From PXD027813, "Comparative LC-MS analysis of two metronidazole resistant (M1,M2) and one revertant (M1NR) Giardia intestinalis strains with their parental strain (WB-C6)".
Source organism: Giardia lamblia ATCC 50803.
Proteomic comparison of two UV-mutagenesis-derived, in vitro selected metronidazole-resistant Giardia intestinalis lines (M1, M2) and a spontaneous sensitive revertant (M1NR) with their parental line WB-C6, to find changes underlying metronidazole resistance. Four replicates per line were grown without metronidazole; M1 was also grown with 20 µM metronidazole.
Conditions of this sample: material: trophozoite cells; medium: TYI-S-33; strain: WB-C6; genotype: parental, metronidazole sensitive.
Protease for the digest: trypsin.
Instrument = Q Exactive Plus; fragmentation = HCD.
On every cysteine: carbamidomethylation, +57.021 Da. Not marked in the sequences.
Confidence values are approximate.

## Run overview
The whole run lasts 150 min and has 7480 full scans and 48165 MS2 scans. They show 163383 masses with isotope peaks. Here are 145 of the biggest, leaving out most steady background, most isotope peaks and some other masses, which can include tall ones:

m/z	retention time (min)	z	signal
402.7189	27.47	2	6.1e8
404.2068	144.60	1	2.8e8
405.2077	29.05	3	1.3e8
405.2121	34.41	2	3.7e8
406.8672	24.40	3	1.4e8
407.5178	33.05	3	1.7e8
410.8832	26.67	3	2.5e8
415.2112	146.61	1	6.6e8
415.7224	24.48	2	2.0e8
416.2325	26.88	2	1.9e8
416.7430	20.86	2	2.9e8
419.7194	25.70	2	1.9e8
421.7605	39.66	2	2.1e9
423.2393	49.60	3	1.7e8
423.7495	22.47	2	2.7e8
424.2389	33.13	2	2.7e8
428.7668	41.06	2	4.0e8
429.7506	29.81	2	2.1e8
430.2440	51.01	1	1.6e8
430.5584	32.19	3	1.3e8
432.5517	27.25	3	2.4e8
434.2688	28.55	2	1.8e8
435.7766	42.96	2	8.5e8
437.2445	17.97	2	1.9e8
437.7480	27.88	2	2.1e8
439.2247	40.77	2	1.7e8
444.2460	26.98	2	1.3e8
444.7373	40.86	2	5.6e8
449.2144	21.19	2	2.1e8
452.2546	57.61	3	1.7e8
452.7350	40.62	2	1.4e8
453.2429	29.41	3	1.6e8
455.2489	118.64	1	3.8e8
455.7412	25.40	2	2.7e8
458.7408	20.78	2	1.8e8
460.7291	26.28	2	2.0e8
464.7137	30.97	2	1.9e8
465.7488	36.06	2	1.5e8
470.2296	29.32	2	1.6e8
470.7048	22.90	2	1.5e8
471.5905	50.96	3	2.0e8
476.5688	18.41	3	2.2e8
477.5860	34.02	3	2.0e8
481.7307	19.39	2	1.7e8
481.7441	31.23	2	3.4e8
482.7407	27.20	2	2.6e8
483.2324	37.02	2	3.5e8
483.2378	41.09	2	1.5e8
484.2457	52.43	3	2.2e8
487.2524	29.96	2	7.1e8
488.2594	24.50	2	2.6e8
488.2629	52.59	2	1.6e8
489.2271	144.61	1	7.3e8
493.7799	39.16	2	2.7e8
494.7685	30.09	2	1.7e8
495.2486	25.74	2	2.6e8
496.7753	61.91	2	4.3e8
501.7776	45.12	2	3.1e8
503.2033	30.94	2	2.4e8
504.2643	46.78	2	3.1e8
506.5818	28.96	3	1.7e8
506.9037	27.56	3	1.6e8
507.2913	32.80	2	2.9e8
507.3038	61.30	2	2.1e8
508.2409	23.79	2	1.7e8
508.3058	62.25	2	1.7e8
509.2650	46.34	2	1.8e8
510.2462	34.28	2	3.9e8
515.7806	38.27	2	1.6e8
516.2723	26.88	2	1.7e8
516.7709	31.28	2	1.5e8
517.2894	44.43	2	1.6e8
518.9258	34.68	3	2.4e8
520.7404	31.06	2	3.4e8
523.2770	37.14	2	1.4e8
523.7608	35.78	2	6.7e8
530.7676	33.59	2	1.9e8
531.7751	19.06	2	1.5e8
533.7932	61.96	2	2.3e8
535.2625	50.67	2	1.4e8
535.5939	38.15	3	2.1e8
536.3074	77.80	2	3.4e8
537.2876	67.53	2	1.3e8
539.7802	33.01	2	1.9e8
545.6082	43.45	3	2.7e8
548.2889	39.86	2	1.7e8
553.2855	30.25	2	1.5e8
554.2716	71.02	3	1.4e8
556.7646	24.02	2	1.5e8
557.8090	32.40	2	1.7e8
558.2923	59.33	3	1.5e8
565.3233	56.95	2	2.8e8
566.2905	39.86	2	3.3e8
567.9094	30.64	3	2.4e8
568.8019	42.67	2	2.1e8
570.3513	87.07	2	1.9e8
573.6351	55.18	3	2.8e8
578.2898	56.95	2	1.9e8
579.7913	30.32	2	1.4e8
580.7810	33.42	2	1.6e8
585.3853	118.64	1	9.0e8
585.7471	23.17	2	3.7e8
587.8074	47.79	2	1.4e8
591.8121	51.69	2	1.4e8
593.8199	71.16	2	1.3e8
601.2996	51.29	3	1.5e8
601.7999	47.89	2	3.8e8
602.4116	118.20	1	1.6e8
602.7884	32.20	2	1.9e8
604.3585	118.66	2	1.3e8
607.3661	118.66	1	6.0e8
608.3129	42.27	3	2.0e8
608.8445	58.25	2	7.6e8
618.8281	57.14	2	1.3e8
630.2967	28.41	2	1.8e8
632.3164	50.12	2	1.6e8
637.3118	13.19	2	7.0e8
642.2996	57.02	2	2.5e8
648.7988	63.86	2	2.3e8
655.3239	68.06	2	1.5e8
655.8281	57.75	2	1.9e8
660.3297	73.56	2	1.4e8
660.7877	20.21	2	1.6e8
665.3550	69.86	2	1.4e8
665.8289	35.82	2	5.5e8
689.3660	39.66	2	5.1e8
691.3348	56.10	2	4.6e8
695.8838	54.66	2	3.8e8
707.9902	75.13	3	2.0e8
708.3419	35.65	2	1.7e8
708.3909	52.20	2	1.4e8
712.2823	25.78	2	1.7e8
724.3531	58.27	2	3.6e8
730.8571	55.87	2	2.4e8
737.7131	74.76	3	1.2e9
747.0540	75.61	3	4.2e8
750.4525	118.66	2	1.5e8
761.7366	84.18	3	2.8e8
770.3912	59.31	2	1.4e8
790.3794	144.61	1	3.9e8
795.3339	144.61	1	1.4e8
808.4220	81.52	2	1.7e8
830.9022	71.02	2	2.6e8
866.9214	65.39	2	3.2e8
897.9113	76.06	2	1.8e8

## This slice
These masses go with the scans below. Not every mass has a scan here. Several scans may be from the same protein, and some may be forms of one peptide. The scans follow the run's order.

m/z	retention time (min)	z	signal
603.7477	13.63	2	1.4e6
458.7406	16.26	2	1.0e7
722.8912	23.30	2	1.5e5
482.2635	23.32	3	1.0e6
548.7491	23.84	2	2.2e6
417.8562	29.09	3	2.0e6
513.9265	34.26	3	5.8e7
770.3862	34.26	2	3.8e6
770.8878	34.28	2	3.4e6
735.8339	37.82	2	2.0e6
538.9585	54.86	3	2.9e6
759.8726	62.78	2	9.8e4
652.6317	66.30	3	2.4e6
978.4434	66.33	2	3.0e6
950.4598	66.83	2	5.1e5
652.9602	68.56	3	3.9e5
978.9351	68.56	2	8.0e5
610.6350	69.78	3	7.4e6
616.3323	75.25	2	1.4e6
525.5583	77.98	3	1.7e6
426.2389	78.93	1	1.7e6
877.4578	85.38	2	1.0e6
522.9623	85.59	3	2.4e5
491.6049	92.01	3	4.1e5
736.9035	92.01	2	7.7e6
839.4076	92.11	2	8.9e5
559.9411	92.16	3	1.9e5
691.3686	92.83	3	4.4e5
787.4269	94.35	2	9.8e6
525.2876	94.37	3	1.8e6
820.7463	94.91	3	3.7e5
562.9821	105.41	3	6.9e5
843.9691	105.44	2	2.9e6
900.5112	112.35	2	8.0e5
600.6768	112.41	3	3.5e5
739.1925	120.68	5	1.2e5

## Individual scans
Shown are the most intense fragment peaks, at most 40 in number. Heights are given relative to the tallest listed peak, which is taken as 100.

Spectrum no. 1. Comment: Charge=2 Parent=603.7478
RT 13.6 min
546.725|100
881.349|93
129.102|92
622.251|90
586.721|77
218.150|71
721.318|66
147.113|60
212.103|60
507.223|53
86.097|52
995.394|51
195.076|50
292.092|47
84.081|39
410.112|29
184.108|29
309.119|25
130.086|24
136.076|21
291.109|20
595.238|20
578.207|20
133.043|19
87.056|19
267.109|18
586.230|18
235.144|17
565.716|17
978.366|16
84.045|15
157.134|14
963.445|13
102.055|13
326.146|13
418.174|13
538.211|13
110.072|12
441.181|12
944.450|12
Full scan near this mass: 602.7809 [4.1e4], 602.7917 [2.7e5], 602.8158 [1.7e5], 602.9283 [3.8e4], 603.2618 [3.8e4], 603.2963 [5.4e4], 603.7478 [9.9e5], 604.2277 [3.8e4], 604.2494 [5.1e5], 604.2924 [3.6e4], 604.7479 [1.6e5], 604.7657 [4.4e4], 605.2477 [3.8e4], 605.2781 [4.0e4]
Identified fragments:
546.725: y9++
881.349: y7
129.102: y1-H2O
622.251: y5
218.150: y2
721.318: y6
147.113: y1
212.103: b2
507.223: y4
995.394: y8
195.076: b2-NH3
84.081: Imm-K-NH3
184.108: a2
309.119: b3-NH3
130.086: y1-NH3
595.238: prec-NH3++
133.043: Imm-C(cam)
87.056: a1
586.230: internal-PNCVD
978.366: y8-NH3
84.045: Imm-E-H2O
102.055: Imm-E
326.146: b3
538.211: y9-NH3++
441.181: y7++
Interpretation: NPNCVDCEAK (99%)

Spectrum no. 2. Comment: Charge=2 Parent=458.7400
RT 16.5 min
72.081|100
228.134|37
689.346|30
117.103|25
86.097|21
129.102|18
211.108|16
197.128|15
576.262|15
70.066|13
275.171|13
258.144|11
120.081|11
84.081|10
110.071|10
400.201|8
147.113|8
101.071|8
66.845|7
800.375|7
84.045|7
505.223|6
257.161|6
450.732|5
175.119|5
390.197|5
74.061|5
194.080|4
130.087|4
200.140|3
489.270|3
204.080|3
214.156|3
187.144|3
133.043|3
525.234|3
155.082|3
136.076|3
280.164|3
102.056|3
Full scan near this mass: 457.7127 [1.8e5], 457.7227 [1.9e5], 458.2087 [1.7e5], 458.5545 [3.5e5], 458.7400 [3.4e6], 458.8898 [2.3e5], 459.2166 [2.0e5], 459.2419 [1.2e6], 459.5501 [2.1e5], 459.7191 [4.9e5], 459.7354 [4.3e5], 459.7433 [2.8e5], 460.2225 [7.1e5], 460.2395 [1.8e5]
Identified fragments:
72.081: Imm-V
228.134: b2
689.346: y6
86.097: Imm-L/I
129.102: y1-H2O
211.108: b2-NH3
576.262: y5
275.171: y2
258.144: y2-NH3
84.081: Imm-K-NH3
400.201: y7-H2O++
147.113: y1
101.071: Imm-Q
800.375: y7-NH3
84.045: Imm-Q-NH3
505.223: y4
257.161: y2-H2O
390.197: y3
130.087: y1-NH3
200.140: a2
Interpretation: VQLADDQK (99%)

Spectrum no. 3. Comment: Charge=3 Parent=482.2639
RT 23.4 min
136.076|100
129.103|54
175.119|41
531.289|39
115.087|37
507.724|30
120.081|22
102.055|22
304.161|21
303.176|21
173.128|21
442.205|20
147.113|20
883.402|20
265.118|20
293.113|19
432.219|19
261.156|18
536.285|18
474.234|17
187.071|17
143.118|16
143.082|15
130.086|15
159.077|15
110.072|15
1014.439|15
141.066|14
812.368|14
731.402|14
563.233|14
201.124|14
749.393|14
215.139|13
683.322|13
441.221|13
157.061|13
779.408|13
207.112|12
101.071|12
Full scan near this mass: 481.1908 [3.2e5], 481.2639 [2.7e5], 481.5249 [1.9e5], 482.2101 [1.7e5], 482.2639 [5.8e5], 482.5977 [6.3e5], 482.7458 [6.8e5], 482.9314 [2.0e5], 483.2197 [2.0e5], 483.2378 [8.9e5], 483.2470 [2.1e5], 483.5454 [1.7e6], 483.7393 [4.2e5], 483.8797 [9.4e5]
Identified fragments:
175.119: y1
531.289: y4
102.055: Imm-E
303.176: y2
432.219: y3
731.402: y6
101.071: Imm-Q
Interpretation: KIQNTETVVEQR (90%)

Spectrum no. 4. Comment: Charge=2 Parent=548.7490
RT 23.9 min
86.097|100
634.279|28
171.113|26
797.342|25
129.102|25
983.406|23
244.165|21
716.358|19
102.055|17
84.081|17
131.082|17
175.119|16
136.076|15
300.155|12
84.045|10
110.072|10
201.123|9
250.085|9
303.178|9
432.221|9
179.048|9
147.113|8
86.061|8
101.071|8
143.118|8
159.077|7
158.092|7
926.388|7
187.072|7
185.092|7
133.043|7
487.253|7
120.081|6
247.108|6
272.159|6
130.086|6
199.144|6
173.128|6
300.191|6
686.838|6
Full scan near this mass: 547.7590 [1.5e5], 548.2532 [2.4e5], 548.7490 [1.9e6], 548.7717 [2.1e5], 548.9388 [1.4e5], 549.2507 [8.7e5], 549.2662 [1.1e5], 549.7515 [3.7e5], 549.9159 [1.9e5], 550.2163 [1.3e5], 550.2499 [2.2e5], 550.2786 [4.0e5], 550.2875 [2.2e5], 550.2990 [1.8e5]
Identified fragments:
86.097: Imm-L/I
634.279: y5
171.113: b2
797.342: y6
983.406: y8
102.055: Imm-E
175.119: y1
136.076: Imm-Y
300.155: b3
84.045: Imm-E-H2O
303.178: y2
432.221: y3
101.071: Imm-Q
143.118: a2
159.077: internal-GE-CO
158.092: y1-NH3
926.388: y7
187.072: internal-GE
272.159: a3
Interpretation: LGEYSDEQR (99%)

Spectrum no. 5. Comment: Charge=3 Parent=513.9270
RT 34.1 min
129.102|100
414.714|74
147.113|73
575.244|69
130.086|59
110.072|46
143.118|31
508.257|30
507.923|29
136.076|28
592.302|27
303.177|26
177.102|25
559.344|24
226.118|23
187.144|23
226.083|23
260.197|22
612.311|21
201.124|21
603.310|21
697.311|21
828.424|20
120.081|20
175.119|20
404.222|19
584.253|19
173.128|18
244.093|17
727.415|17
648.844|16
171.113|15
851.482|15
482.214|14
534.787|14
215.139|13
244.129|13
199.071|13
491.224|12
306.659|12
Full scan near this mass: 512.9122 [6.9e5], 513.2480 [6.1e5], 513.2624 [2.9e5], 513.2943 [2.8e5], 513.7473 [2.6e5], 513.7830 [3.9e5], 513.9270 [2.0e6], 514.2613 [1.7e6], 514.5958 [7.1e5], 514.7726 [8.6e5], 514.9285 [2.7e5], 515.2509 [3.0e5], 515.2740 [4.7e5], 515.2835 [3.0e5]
Identified fragments:
129.102: y1-H2O
147.113: y1
575.244: b10-H2O++
130.086: y1-NH3
110.072: Imm-H
508.257: prec-H2O+++ isotope
507.923: prec-H2O+++
592.302: y10++
559.344: y5
187.144: y3++
226.083: b2-H2O
260.197: y2
697.311: b6-H2O
404.222: y7-H2O++
584.253: b10++
244.093: b2
648.844: y11++
482.214: b8-H2O++
534.787: y9++
244.129: internal-DK
Interpretation: ENLDKDEHADILK (99%)

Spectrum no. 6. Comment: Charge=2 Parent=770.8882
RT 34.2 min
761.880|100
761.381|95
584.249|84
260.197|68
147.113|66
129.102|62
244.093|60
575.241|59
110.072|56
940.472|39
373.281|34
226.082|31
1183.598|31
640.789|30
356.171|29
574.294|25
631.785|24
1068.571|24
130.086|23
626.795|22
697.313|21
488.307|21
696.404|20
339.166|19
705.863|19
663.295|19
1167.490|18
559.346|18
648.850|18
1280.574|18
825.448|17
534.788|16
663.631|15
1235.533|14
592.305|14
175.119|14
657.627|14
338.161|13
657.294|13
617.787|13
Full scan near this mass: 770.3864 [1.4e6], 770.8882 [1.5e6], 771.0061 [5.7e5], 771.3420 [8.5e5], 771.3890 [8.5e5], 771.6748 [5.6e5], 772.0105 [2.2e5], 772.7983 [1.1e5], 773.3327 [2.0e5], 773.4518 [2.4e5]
Identified fragments:
761.880: prec-H2O++ isotope
761.381: prec-H2O++
584.249: b10++
260.197: y2
147.113: y1
129.102: y1-H2O
244.093: b2
575.241: b10-H2O++
110.072: Imm-H
940.472: y8
373.281: y3
226.082: b2-H2O
1183.598: y10
640.789: b11++
631.785: b11-H2O++
1068.571: y9
130.086: y1-NH3
697.313: b6-H2O
488.307: y4
696.404: y6
339.166: b3-H2O
705.863: y12++
1167.490: b10
559.346: y5
648.850: y11++
1280.574: b11
825.448: y7
534.788: y9++
592.305: y10++
Interpretation: ENLDKDEHADILK as its M+1 isotope (99%)

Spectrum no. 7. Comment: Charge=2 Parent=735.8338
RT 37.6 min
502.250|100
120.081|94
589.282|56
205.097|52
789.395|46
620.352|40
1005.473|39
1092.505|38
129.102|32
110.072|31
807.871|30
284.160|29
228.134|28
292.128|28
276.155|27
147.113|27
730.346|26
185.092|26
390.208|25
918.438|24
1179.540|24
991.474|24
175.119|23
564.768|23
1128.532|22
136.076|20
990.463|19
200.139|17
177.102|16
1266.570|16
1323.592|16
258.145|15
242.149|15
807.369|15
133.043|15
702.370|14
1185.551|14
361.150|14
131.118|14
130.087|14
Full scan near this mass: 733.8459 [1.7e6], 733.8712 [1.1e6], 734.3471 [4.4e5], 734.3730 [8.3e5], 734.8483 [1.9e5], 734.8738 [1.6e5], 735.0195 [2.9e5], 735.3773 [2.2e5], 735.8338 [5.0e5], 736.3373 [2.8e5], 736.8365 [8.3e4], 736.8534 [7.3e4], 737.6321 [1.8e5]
Identified fragments:
502.250: y4
120.081: Imm-F
589.282: y5
205.097: b2
789.395: y7
1005.473: y9
1092.505: y10
129.102: y1-H2O
292.128: b3
276.155: y2
147.113: y1
185.092: internal-SP
918.438: y8
1179.540: y11
177.102: a2
1266.570: y12
1323.592: y13
258.145: y2-H2O
702.370: y6
361.150: b4-H2O
130.087: y1-NH3
Interpretation: FGSSSSESLSPEEK (99%)

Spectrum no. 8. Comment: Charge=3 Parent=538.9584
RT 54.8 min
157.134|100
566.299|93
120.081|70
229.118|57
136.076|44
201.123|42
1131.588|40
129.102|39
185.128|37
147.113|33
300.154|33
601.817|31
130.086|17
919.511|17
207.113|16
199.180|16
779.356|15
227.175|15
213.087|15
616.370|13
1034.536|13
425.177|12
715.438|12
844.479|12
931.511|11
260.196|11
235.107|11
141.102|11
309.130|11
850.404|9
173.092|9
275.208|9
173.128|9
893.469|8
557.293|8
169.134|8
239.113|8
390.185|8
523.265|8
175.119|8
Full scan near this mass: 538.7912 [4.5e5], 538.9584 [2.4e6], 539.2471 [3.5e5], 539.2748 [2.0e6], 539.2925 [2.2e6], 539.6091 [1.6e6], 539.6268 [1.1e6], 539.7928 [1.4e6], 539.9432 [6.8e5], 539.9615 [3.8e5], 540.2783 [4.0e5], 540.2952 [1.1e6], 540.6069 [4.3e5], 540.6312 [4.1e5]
Identified fragments:
157.134: a2
566.299: y10++
229.118: internal-LD
201.123: internal-LD-CO
1131.588: y10
129.102: y1-H2O
185.128: b2
147.113: y1
300.154: b3
601.817: y11++
130.086: y1-NH3
919.511: y8
213.087: internal-PD
1034.536: y9
275.208: y2
557.293: y10-H2O++
Interpretation: ALDLAPDSSVEEIKK (99%)
Looks chimeric with: GNHLTAENYNELLK (3+, m/z 539.27): y2 260.196, b3 309.130, b5 523.265, y5 616.370, y7 893.469

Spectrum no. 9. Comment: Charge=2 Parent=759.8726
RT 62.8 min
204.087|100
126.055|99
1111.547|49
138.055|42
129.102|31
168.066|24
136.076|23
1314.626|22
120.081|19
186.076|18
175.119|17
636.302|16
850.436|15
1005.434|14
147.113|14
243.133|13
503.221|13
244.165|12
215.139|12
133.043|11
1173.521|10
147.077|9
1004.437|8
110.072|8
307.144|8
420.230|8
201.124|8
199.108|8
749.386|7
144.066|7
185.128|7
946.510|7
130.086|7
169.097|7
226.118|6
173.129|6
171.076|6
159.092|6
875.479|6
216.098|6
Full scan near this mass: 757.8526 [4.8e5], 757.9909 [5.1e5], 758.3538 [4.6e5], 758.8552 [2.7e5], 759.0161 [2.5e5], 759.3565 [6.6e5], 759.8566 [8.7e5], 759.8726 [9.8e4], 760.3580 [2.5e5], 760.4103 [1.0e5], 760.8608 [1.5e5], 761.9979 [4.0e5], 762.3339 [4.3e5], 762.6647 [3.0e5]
Identified fragments:
129.102: y1-H2O
147.113: y1
244.165: y2
133.043: Imm-C(cam)
946.510: y9
130.086: y1-NH3
875.479: y8
Interpretation: NGQCLALSALSCPK (65%); else none of these (35%)

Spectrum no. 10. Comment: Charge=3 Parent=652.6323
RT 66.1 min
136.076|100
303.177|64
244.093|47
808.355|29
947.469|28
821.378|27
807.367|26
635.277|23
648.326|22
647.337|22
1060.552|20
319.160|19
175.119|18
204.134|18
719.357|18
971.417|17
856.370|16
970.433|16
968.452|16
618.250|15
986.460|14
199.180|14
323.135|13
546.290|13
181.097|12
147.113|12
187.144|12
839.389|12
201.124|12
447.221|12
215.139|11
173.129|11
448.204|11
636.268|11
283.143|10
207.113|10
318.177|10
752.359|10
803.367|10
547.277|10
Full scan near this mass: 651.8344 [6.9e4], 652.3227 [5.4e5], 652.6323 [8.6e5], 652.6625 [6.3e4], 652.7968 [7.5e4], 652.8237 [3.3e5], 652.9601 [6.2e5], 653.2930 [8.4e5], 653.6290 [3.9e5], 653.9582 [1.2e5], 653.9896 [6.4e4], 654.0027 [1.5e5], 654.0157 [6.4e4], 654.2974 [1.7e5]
Identified fragments:
136.076: Imm-Y
244.093: internal-EN
821.378: b8-H2O
807.367: y7
635.277: b6-H2O
647.337: y6
204.134: y2
970.433: y8
968.452: b9-H2O
986.460: b9
323.135: b3-NH3
546.290: y5
147.113: y1
839.389: b8
201.124: internal-TV
447.221: y4
173.129: internal-TV-CO
636.268: b6-NH3
318.177: y3
752.359: b7
Interpretation: QPNPSEVSFYCTVENGK (99%)

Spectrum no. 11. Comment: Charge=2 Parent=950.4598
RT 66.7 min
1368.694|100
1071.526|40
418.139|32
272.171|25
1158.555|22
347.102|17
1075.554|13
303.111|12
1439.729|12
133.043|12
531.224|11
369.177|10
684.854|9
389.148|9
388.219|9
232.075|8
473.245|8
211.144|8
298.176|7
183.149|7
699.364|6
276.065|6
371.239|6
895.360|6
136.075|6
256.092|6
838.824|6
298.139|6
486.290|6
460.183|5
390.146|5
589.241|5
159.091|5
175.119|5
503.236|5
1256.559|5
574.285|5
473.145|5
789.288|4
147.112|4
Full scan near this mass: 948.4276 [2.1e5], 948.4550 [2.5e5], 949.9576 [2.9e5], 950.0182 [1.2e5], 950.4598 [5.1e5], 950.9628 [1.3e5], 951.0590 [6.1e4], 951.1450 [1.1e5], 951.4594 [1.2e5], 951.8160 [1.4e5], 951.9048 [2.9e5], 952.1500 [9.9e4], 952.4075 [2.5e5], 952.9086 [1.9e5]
Identified fragments:
1368.694: y12
1071.526: y9
418.139: internal-DCAA
272.171: y2
1158.555: y10
347.102: internal-DCA
303.111: internal-CAA
1439.729: y13
133.043: Imm-C(cam)
531.224: b5
684.854: y12++
389.148: b3
232.075: internal-CA
211.144: internal-PL
298.176: internal-PLS
183.149: internal-PL-CO
276.065: internal-DC
371.239: y3
460.183: b4
175.119: y1
Interpretation: IDCAAPLSPENSCIVPR as its M+1 isotope (99%)

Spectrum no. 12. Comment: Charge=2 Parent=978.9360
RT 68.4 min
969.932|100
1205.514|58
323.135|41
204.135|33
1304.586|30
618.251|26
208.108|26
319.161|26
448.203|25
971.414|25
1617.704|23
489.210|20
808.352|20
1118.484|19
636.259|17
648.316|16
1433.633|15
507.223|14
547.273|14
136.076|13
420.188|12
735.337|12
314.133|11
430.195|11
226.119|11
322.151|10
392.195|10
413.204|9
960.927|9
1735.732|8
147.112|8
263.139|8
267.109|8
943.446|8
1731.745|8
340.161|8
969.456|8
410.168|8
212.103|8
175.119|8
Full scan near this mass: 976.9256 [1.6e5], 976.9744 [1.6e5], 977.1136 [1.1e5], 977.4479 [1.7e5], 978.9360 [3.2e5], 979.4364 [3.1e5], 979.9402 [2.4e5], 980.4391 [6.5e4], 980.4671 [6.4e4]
Compared with scan 10, this peptide measures about 0.98 Da heavier. The peaks in common include that scan's y1 and y2. Moved by the same mass: scan 10's y3 to 319.161, y4 to 448.203, y5 to 547.273, y6 to 648.316, y7 to 808.352.
Identified fragments:
969.932: prec-H2O++
1205.514: y10
323.135: b3-NH3
204.135: y2
1304.586: y11
208.108: b2-H2O
319.161: y3
448.203: y4
971.414: y8
1617.704: y14
808.352: y7
1118.484: y9
636.259: b6-NH3
648.316: y6
1433.633: y12
507.223: b5-NH3
547.273: y5
136.076: Imm-Y
420.188: b4-NH3
735.337: b7-NH3
314.133: internal-PSE
430.195: y4-H2O
226.119: b2
322.151: b3-H2O
413.204: internal-PSEV
1735.732: b15-H2O
147.112: y1
1731.745: y15
340.161: b3
212.103: internal-PN
Interpretation: QPNPSEVSFYCTVEN(+0.98)GK (99%)

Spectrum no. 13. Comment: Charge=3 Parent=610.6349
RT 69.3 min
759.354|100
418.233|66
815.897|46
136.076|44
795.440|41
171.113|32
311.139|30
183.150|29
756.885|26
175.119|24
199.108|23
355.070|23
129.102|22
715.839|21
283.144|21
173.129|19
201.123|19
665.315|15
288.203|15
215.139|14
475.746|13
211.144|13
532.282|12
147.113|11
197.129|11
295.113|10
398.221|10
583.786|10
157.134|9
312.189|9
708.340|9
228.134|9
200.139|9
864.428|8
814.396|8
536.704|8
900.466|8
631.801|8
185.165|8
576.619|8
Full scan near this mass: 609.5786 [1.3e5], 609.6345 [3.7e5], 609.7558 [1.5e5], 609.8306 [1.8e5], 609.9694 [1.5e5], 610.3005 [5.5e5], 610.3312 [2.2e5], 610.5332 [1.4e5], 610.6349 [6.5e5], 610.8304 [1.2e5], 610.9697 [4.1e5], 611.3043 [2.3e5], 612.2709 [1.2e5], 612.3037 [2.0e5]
Identified fragments: -
Interpretation: unassigned

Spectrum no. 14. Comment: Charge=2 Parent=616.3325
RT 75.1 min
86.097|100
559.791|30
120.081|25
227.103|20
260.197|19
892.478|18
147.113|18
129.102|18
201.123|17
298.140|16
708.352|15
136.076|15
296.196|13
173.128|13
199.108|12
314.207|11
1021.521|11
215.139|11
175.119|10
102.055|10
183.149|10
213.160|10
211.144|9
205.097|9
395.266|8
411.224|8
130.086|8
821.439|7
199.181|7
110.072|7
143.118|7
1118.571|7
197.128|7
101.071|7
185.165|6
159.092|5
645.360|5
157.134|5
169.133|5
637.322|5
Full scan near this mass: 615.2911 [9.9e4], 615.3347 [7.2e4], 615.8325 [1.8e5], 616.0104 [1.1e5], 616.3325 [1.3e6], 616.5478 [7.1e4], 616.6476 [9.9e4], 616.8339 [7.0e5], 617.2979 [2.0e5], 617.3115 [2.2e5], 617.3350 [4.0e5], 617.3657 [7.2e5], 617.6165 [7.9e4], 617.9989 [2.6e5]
Identified fragments:
86.097: Imm-L/I
559.791: y10++
120.081: Imm-F
227.103: internal-PE
260.197: y2
892.478: y8
147.113: y1
129.102: y1-H2O
298.140: internal-PEA
708.352: y6
199.108: internal-PE-CO
1021.521: y9
102.055: Imm-E
183.149: a2
211.144: b2
411.224: b4
130.086: y1-NH3
821.439: y7
1118.571: y10
637.322: y5
Interpretation: IPEALAFDDIK (99%)

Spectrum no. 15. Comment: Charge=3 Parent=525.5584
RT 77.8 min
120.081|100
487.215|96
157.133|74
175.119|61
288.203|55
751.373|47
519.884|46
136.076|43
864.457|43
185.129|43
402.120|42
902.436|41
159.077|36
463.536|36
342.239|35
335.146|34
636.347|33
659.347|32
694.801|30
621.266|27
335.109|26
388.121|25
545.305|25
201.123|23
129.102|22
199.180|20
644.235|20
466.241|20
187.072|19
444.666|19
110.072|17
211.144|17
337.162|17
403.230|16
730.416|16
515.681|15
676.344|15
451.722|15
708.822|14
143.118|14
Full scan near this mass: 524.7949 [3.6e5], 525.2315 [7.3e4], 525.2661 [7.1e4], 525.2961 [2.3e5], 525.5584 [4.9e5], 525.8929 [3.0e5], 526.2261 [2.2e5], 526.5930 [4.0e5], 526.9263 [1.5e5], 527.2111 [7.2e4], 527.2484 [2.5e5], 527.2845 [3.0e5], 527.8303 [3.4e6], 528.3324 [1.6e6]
Identified fragments:
120.081: Imm-F
487.215: y13+++
175.119: y1
288.203: y2
519.884: prec-NH3+++
159.077: a2
463.536: y12+++
659.347: y6
694.801: y12++
621.266: y11++
545.305: y5
187.072: b2
Interpretation: DAFGNMEINGAELR and a calcium ion in place of two protons (+37.947 Da), position not fixed by the fragments (40%); else none of these (60%)

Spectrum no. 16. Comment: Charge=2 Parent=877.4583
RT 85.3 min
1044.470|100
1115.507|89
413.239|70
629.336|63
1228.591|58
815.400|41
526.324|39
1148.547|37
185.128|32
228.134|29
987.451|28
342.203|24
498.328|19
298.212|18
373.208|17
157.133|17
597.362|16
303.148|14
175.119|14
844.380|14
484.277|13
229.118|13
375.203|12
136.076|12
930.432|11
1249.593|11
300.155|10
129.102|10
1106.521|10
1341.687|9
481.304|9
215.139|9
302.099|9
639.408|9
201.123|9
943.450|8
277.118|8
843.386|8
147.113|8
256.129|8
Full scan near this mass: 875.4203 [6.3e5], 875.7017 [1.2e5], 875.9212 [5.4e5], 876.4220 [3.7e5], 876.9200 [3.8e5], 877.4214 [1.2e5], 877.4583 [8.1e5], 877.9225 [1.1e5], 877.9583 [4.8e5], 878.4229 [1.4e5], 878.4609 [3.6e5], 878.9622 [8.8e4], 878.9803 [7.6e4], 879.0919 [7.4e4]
Identified fragments:
1044.470: y10
1115.507: y11
413.239: b4
629.336: y5
1228.591: y12
815.400: y7
526.324: b5
185.128: b2
987.451: y9
342.203: internal-LLD
498.328: a5
298.212: b3
157.133: a2
175.119: y1
229.118: internal-LD
930.432: y8
1341.687: y13
302.099: internal-DGE
639.408: b6
201.123: internal-LD-CO
Interpretation: ALLDILAGGDGEPTQQR (99%)

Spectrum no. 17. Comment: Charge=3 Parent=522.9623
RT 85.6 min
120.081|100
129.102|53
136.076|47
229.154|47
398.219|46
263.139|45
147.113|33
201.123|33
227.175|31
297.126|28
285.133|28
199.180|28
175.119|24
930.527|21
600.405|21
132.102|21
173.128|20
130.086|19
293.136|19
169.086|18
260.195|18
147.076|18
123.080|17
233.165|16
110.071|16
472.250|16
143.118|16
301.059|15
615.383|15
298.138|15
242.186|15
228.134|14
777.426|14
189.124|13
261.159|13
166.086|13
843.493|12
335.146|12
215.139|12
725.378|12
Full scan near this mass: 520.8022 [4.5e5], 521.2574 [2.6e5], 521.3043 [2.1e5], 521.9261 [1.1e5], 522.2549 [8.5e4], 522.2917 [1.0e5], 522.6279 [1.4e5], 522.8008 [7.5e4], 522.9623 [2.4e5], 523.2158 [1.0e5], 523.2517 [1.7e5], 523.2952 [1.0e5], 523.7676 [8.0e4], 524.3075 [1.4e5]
Identified fragments:
120.081: Imm-F
129.102: y1-H2O
398.219: b3
147.113: y1
285.133: b2
600.405: y5
130.086: y1-NH3
260.195: y2
110.071: Imm-H
242.186: y2-H2O
Interpretation: FHIPEDNLNLLLK as its M+1 isotope (90%)

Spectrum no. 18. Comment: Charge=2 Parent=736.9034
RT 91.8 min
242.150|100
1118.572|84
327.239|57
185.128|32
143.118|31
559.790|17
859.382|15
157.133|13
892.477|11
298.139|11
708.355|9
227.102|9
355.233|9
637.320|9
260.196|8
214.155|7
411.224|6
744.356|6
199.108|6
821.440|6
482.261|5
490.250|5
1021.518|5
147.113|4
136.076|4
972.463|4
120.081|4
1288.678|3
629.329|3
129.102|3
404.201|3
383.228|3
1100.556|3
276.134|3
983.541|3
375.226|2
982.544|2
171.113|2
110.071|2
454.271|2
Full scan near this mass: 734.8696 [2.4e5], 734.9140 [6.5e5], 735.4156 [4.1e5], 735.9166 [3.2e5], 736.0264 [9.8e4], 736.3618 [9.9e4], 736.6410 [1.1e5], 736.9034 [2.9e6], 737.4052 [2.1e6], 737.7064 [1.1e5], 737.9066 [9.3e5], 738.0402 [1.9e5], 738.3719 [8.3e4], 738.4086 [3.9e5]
Against scan 14, the neutral mass is about 241.14 Da heavier. Shared peaks include that scan's y2, y5, y6, y7, y8, y9, y10 and y10++.
Identified fragments:
242.150: b3
1118.572: y10
327.239: a4
185.128: b2
143.118: internal-GI-CO
559.790: y10++
157.133: a2
892.477: y8
298.139: internal-PEA
708.355: y6
227.102: internal-PE
355.233: b4
637.320: y5
260.196: y2
214.155: a3
411.224: y7++
199.108: internal-PE-CO
821.440: y7
482.261: internal-PEALA
490.250: y4
1021.518: y9
147.113: y1
120.081: Imm-F
1288.678: y12
629.329: internal-PEALAF
129.102: y1-H2O
1100.556: y10-H2O
375.226: y3
171.113: internal-GI
Interpretation: IAGIPEALAFDDIK (99%)

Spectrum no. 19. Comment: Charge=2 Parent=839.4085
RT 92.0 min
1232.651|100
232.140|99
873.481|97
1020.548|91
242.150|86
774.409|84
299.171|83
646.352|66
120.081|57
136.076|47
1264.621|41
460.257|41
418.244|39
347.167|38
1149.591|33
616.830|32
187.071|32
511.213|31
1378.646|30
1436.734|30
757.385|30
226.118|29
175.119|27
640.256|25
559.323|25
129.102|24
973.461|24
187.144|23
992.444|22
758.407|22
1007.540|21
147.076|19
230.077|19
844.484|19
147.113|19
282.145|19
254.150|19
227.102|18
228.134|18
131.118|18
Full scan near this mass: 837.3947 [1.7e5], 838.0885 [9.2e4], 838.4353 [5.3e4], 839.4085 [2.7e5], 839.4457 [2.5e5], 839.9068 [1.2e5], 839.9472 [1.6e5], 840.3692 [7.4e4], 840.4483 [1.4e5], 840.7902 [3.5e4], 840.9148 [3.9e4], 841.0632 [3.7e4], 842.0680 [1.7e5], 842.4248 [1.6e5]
Identified fragments:
232.140: y2
873.481: y8
1020.548: y9
774.409: y7
646.352: y6
120.081: Imm-F
1264.621: y11
460.257: y4
347.167: y3
1149.591: y10
187.071: b2
511.213: b5-H2O
1378.646: y12
757.385: y7-NH3
175.119: y1
640.256: b6-H2O
559.323: y5
230.077: internal-ND
282.145: b3-H2O
228.134: internal-LN
Interpretation: EGLNDEFVQSVIDGR (99%)

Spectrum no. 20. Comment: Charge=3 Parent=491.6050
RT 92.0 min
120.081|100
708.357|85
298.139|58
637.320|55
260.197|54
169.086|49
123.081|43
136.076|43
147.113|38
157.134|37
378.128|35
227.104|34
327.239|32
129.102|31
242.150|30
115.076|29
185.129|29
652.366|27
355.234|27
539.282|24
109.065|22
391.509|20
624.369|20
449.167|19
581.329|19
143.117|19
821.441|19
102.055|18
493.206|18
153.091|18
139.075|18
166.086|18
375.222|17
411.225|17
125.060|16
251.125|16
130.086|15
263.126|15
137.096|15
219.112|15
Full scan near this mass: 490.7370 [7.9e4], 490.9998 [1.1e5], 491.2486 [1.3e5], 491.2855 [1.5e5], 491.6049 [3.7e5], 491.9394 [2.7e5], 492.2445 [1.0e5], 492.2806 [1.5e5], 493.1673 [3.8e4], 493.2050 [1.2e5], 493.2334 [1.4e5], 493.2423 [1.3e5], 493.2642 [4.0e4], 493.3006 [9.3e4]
The same neutral mass as scan 18, at another charge and at about the same time. Recurring here: scan 18's b4, y1, y2, y3, y5, y6, y7 and y7++.
Identified fragments:
120.081: Imm-F
708.357: y6
298.139: internal-PEA
637.320: y5
260.197: y2
147.113: y1
157.134: a2
378.128: internal-FDD
227.104: internal-PE
327.239: a4
129.102: y1-H2O
242.150: b3
185.129: b2
652.366: b7
355.234: b4
624.369: a7
449.167: internal-AFDD
581.329: b6
821.441: y7
102.055: Imm-E
375.222: y3
411.225: y7++
130.086: y1-NH3
219.112: internal-AF
Interpretation: IAGIPEALAFDDIK (99%)

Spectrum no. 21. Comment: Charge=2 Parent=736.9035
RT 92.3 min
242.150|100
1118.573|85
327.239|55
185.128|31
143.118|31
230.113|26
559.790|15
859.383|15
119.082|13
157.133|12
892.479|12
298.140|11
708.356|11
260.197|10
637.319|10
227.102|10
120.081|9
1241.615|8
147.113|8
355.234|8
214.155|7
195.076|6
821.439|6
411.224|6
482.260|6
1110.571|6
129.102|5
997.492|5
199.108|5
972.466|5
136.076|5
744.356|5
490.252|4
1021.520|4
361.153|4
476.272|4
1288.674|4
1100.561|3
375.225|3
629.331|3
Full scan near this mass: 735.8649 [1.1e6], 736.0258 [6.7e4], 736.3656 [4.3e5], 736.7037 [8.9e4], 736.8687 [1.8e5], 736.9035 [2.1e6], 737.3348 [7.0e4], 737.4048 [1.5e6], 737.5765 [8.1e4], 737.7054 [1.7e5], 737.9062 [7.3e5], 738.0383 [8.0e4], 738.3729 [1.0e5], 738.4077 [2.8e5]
The same precursor as scan 18. Shared peaks include scan 18's y6, y7, y7++, y8, y9, y10, y10++ and y12.
Identified fragments:
242.150: b3
1118.573: y10
327.239: a4
185.128: b2
559.790: y10++
157.133: a2
892.479: y8
298.140: internal-PEA
708.356: y6
260.197: y2
637.319: y5
227.102: internal-PE
120.081: Imm-F
147.113: y1
355.234: b4
214.155: a3
821.439: y7
411.224: y7++
482.260: internal-PEALA
129.102: y1-H2O
199.108: internal-PE-CO
490.252: y4
1021.520: y9
1288.674: y12
1100.561: y10-H2O
375.225: y3
629.331: internal-PEALAF
Interpretation: IAGIPEALAFDDIK (99%)

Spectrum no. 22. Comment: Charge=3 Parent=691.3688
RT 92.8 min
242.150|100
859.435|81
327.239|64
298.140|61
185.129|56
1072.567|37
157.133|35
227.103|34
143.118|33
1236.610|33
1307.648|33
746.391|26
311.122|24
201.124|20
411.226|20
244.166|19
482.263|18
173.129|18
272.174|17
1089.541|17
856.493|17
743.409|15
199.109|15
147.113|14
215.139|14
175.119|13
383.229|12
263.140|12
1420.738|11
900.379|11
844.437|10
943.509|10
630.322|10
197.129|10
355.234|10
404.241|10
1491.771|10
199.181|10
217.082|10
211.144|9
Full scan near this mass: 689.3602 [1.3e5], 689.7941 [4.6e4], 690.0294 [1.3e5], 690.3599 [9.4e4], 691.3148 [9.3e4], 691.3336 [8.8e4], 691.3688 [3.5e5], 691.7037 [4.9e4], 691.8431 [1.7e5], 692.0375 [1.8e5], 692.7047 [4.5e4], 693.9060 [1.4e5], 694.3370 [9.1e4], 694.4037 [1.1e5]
Compared with scan 20, the neutral mass is about 599.29 Da heavier. The peaks in common include scan 20's b2, b3, b4 and y1. Shifted by that mass: that scan's y5 to 1236.610 (y10 here), y6 to 1307.648 (y11 here), y7 to 1420.738 (y12 here).
Identified fragments:
242.150: b3
859.435: y15++
327.239: a4
298.140: internal-PEA
185.129: b2
157.133: a2
227.103: internal-PE
1236.610: y10
1307.648: y11
411.226: internal-IPEA
482.263: internal-PEALA
1089.541: y9
199.109: internal-PE-CO
147.113: y1
1420.738: y12
355.234: b4
1491.771: y13
211.144: internal-IP
Interpretation: IAGIPEALAFDDIKENLDK (99%)

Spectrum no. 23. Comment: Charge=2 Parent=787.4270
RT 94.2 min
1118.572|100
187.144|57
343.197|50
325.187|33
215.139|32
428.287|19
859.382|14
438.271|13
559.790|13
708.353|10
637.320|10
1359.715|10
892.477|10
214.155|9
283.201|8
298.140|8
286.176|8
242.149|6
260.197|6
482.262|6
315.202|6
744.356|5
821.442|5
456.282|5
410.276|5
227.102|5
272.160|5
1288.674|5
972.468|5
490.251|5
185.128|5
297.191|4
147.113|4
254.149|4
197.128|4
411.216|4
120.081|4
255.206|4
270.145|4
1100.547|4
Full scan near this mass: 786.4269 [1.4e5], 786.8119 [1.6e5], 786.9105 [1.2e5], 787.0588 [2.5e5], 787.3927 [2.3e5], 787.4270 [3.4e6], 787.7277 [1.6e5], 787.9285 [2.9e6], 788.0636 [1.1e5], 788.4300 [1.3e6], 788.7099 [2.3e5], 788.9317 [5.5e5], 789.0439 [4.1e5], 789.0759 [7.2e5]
Compared with scan 20, the neutral mass is about 101.05 Da heavier. Recurring here: that scan's y1, y2, y5, y6 and y7. Shifted by that mass: scan 20's b2 to 286.176 (b3 here), b3 to 343.197 (b4 here), b4 to 456.282 (b5 here).
Identified fragments:
1118.572: y10
187.144: a2
343.197: b4
325.187: b4-H2O
215.139: b2
428.287: a5
438.271: b5-H2O
559.790: y10++
708.353: y6
637.320: y5
1359.715: y13
892.477: y8
298.140: internal-PEA
286.176: b3
242.149: internal-IAG
260.197: y2
482.262: internal-PEALA
315.202: a4
821.442: y7
456.282: b5
227.102: internal-PE
1288.674: y12
490.251: y4
185.128: internal-IA
147.113: y1
197.128: b2-H2O
120.081: Imm-F
Interpretation: TIAGIPEALAFDDIK (99%)

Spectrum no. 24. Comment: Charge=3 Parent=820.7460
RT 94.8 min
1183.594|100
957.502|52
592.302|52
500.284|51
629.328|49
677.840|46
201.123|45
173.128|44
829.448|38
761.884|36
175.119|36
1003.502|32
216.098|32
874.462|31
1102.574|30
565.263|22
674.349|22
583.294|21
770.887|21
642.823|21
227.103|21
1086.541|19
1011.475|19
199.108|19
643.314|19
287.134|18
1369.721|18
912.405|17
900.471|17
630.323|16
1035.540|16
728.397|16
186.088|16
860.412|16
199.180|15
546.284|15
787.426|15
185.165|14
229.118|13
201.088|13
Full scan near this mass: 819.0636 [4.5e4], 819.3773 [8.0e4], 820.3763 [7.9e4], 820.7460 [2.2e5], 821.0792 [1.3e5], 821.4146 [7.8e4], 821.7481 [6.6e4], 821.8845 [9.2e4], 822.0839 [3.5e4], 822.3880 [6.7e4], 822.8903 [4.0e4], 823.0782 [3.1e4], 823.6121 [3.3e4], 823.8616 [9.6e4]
Identified fragments:
1183.594: y11
957.502: y9
592.302: y11++
500.284: y4
629.328: y5
201.123: b2
173.128: a2
829.448: y7
175.119: y1
565.263: b5
583.294: y11-H2O++
642.823: y12++
227.103: internal-PE
1086.541: y10
199.108: internal-TP
287.134: internal-GQT
900.471: y8
728.397: y6
186.088: internal-GQ
860.412: b8-H2O
229.118: internal-VE
201.088: internal-EA
Interpretation: SLSNYIEAIGQTPEGATVEPLDR (99%)

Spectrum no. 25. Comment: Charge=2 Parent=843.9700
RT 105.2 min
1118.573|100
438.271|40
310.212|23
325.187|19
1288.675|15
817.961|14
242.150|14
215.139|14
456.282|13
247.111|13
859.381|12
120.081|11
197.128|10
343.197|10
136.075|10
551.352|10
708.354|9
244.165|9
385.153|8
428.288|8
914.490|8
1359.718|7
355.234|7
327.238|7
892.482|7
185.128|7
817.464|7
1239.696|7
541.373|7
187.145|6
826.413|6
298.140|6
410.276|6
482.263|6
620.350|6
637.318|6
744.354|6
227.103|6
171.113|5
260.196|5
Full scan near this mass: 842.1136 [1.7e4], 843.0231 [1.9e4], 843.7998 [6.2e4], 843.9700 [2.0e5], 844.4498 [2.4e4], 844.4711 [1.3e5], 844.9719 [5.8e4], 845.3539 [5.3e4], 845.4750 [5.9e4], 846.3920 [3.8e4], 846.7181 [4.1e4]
Compared with scan 23, the neutral mass is about 113.09 Da heavier. Recurring here: that scan's y2, y5, y6, y8, y10, y12 and y13. Moved by the same mass: that scan's b4 to 456.282 (b5 here).
Identified fragments:
1118.573: y10
438.271: b5-H2O
310.212: b3-H2O
1288.675: y12
242.150: internal-IAG
215.139: b2
456.282: b5
120.081: Imm-F
197.128: b2-H2O
343.197: internal-TIAG
551.352: b6-H2O
708.354: y6
428.288: a5
1359.718: y13
355.234: internal-IAGI
892.482: y8
185.128: internal-IA
187.145: a2
298.140: internal-PEA
482.263: internal-PEALA
637.318: y5
227.103: internal-PE
171.113: internal-GI
260.196: y2
Interpretation: LTIAGIPEALAFDDIK (99%)

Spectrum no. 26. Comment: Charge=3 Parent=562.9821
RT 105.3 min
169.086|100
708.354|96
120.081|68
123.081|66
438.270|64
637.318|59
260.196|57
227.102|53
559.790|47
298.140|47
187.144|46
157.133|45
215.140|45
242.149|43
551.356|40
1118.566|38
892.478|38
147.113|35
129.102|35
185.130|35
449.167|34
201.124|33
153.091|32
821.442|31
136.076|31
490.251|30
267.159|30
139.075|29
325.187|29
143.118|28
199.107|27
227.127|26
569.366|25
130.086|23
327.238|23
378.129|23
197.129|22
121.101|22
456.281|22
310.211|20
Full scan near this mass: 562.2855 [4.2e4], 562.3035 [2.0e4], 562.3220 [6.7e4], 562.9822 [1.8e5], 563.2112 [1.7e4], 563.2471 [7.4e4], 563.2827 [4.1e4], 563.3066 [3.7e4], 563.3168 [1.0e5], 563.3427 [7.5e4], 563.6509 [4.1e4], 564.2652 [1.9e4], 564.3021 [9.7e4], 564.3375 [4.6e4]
Same neutral mass as scan 25, at another charge and at about the same time. The peaks in common include scan 25's b2, b5, y2, y5, y6, y8 and y10.
Identified fragments:
708.354: y6
120.081: Imm-F
438.270: b5-H2O
637.318: y5
260.196: y2
227.102: internal-PE
559.790: y10++
298.140: internal-PEA
187.144: a2
157.133: internal-IA-CO
215.140: b2
242.149: internal-IAG
551.356: b6-H2O
1118.566: y10
892.478: y8
147.113: y1
129.102: y1-H2O
185.130: internal-IA
449.167: internal-AFDD
821.442: y7
490.251: y4
199.107: internal-PE-CO
569.366: b6
130.086: y1-NH3
378.129: internal-FDD
197.129: b2-H2O
456.281: b5
310.211: b3-H2O
Interpretation: LTIAGIPEALAFDDIK (99%)

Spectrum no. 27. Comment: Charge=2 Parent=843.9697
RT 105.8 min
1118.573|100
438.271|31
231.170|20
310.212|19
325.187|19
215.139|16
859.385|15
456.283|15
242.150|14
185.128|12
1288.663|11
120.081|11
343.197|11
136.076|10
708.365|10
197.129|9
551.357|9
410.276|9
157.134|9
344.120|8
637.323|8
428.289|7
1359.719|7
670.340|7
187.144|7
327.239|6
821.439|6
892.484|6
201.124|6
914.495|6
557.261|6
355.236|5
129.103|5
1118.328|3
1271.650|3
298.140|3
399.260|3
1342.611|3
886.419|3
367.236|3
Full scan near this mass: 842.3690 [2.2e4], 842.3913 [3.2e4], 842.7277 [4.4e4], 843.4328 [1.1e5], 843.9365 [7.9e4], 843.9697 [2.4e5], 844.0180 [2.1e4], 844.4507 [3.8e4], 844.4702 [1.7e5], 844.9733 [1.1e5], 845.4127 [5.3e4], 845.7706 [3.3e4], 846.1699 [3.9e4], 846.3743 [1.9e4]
Same neutral mass as scan 26, at another charge and at about the same time. Shared peaks include scan 26's b2, b5, y5, y6, y7, y8 and y10.
Identified fragments:
1118.573: y10
438.271: b5-H2O
310.212: b3-H2O
215.139: b2
456.283: b5
242.150: internal-IAG
185.128: internal-IA
1288.663: y12
120.081: Imm-F
343.197: internal-TIAG
708.365: y6
197.129: b2-H2O
551.357: b6-H2O
157.134: internal-IA-CO
637.323: y5
428.289: a5
1359.719: y13
187.144: a2
821.439: y7
892.484: y8
355.236: internal-IAGI
129.103: y1-H2O
1271.650: y12-NH3
298.140: internal-PEA
399.260: b4
Interpretation: LTIAGIPEALAFDDIK (99%)

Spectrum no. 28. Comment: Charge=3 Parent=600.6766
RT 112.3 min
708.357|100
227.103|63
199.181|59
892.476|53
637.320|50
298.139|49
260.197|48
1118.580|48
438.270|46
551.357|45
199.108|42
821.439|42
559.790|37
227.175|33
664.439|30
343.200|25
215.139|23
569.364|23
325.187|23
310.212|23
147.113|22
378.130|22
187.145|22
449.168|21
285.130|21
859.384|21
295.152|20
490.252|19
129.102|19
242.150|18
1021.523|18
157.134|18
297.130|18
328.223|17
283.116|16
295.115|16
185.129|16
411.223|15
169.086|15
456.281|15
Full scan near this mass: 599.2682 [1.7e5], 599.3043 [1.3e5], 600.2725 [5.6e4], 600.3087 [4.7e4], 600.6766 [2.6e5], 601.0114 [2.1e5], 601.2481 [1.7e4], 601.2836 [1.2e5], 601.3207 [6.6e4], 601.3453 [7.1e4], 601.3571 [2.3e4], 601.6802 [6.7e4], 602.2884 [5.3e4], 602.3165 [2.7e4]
Relative to scan 25, the neutral mass is about 113.08 Da heavier. The peaks in common include that scan's y2, y5, y6, y8 and y10. Shifted by that mass: scan 25's b2 to 328.223 (b3 here), b5 to 569.364 (b6 here).
Identified fragments:
708.357: y6
227.103: internal-PE
199.181: a2
892.476: y8
637.320: y5
298.139: internal-PEA
260.197: y2
1118.580: y10
551.357: b6-H2O
199.108: internal-PE-CO
821.439: y7
559.790: y10++
227.175: b2
664.439: b7-H2O
343.200: internal-TIAG
215.139: internal-LT
569.364: b6
310.212: b3-H2O
147.113: y1
378.130: internal-FDD
187.145: internal-LT-CO
449.168: internal-AFDD
490.252: y4
129.102: y1-H2O
242.150: internal-IAG
1021.523: y9
157.134: internal-IA-CO
328.223: b3
185.129: internal-IA
411.223: y7++
Interpretation: LLTIAGIPEALAFDDIK (99%)

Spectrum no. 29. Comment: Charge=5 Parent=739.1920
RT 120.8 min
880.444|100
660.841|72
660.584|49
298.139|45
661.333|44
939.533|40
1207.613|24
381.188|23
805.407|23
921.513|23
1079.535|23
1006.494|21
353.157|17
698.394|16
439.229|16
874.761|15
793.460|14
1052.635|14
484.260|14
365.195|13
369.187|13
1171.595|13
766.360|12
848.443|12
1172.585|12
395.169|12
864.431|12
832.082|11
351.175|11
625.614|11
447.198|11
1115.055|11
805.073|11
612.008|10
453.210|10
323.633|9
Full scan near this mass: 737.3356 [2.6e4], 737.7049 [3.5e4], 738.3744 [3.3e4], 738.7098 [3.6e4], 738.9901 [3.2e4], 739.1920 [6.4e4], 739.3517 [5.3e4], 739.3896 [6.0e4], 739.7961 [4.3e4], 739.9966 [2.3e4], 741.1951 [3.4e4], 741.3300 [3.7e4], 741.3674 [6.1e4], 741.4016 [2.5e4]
Identified fragments:
880.444: y23+++
298.139: internal-PEA
939.533: b9
805.407: y21+++ isotope
921.513: b9-H2O
1079.535: y18++
698.394: b6
793.460: b7-H2O
484.260: b4
1171.595: y20++
1115.055: y19++
805.073: y21+++
Interpretation: LPCLLTIAGIPEALAFDDIKENLDKDEHADILK as its M+1 isotope (90%)

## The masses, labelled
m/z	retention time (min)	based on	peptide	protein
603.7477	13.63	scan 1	NPNCVDCEAK	Chaperone protein dnaJ (A8BE60)
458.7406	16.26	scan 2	VQLADDQK	Uncharacterized protein (A8BL74)
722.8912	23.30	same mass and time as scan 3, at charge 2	KIQNTETVVEQR	Chaperone protein dnaJ (A8BE60)
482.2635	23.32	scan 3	KIQNTETVVEQR	Chaperone protein dnaJ (A8BE60)
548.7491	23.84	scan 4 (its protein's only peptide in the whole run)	LGEYSDEQR	Uncharacterized protein (A8B2K6) (rests on one peptide)
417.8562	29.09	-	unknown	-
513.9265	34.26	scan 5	ENLDKDEHADILK	Uncharacterized protein (A8BL74)
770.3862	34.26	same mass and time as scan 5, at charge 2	ENLDKDEHADILK	Uncharacterized protein (A8BL74)
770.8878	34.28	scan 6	ENLDKDEHADILK as its M+1 isotope	Uncharacterized protein (A8BL74)
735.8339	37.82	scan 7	FGSSSSESLSPEEK	Chaperone protein dnaJ (A8BE60)
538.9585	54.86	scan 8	ALDLAPDSSVEEIKK	Chaperone protein dnaJ (A8BE60)
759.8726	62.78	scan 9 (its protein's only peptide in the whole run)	NGQCLALSALSCPK (uncertain)	Uncharacterized protein (D3KI74), if the peptide is right (rests on one peptide)
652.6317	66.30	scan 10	QPNPSEVSFYCTVENGK	Uncharacterized protein (A8BL74)
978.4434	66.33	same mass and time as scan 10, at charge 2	QPNPSEVSFYCTVENGK	Uncharacterized protein (A8BL74)
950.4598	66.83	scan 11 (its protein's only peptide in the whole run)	IDCAAPLSPENSCIVPR as its M+1 isotope	Polysaccharide biosynthesis family protein (A8B965) (rests on one peptide)
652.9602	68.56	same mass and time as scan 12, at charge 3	QPNPSEVSFYCTVEN(+0.98)GK	Uncharacterized protein (A8BL74)
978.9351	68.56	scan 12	QPNPSEVSFYCTVEN(+0.98)GK	Uncharacterized protein (A8BL74)
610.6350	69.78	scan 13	unknown	-
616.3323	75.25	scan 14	IPEALAFDDIK	Uncharacterized protein (A8BL74)
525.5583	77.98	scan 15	DAFGNMEINGAELR + a calcium ion in place of two protons (+37.947 Da) (site open) (only a guess)	Uncharacterized protein (A8BL74), if the peptide is right
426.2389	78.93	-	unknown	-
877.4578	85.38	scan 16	ALLDILAGGDGEPTQQR	Chaperone protein dnaJ (A8BE60)
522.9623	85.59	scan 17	FHIPEDNLNLLLK as its M+1 isotope	Chaperone protein dnaJ (A8BE60)
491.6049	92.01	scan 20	IAGIPEALAFDDIK	Uncharacterized protein (A8BL74)
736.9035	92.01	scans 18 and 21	IAGIPEALAFDDIK	Uncharacterized protein (A8BL74)
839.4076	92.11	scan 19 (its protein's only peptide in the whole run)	EGLNDEFVQSVIDGR	Polysaccharide biosynthesis family protein (A8B965) (rests on one peptide)
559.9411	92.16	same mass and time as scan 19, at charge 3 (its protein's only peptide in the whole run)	EGLNDEFVQSVIDGR	Polysaccharide biosynthesis family protein (A8B965) (rests on one peptide)
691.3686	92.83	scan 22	IAGIPEALAFDDIKENLDK	Uncharacterized protein (A8BL74)
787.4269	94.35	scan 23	TIAGIPEALAFDDIK	Uncharacterized protein (A8BL74)
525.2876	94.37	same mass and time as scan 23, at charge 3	TIAGIPEALAFDDIK	Uncharacterized protein (A8BL74)
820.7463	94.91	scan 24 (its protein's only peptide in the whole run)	SLSNYIEAIGQTPEGATVEPLDR	Uncharacterized protein (A8B485) (rests on one peptide)
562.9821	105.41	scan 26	LTIAGIPEALAFDDIK	Uncharacterized protein (A8BL74)
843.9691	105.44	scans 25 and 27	LTIAGIPEALAFDDIK	Uncharacterized protein (A8BL74)
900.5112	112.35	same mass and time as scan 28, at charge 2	LLTIAGIPEALAFDDIK	Uncharacterized protein (A8BL74)
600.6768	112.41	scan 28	LLTIAGIPEALAFDDIK	Uncharacterized protein (A8BL74)
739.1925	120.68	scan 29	LPCLLTIAGIPEALAFDDIKENLDKDEHADILK as its M+1 isotope	Uncharacterized protein (A8BL74)

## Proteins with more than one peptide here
- Scans 1, 3, 7, 8, 16 and 17: 6 peptides of Chaperone protein dnaJ (GL50803_009751, A8BE60). These scans cover residues 7-18, 152-164, 247-260, 267-281, 295-304 and 314-330 of its 347 residues.
- Scans 2, 5, 6, 10, 12, 14, 18, 20, 21, 22, 23, 25, 26, 27, 28 and 29: 10 peptides of Uncharacterized protein (GL50803_009861, A8BL74). These scans cover residues 275-282, 301-333 and 345-361 of its 385 residues. Scan 15 may belong here too.
- Scans 11 and 19: 2 peptides of Polysaccharide biosynthesis family protein (GL50803_009087, A8B965). These scans cover residues 115-131 and 144-158 of its 168 residues.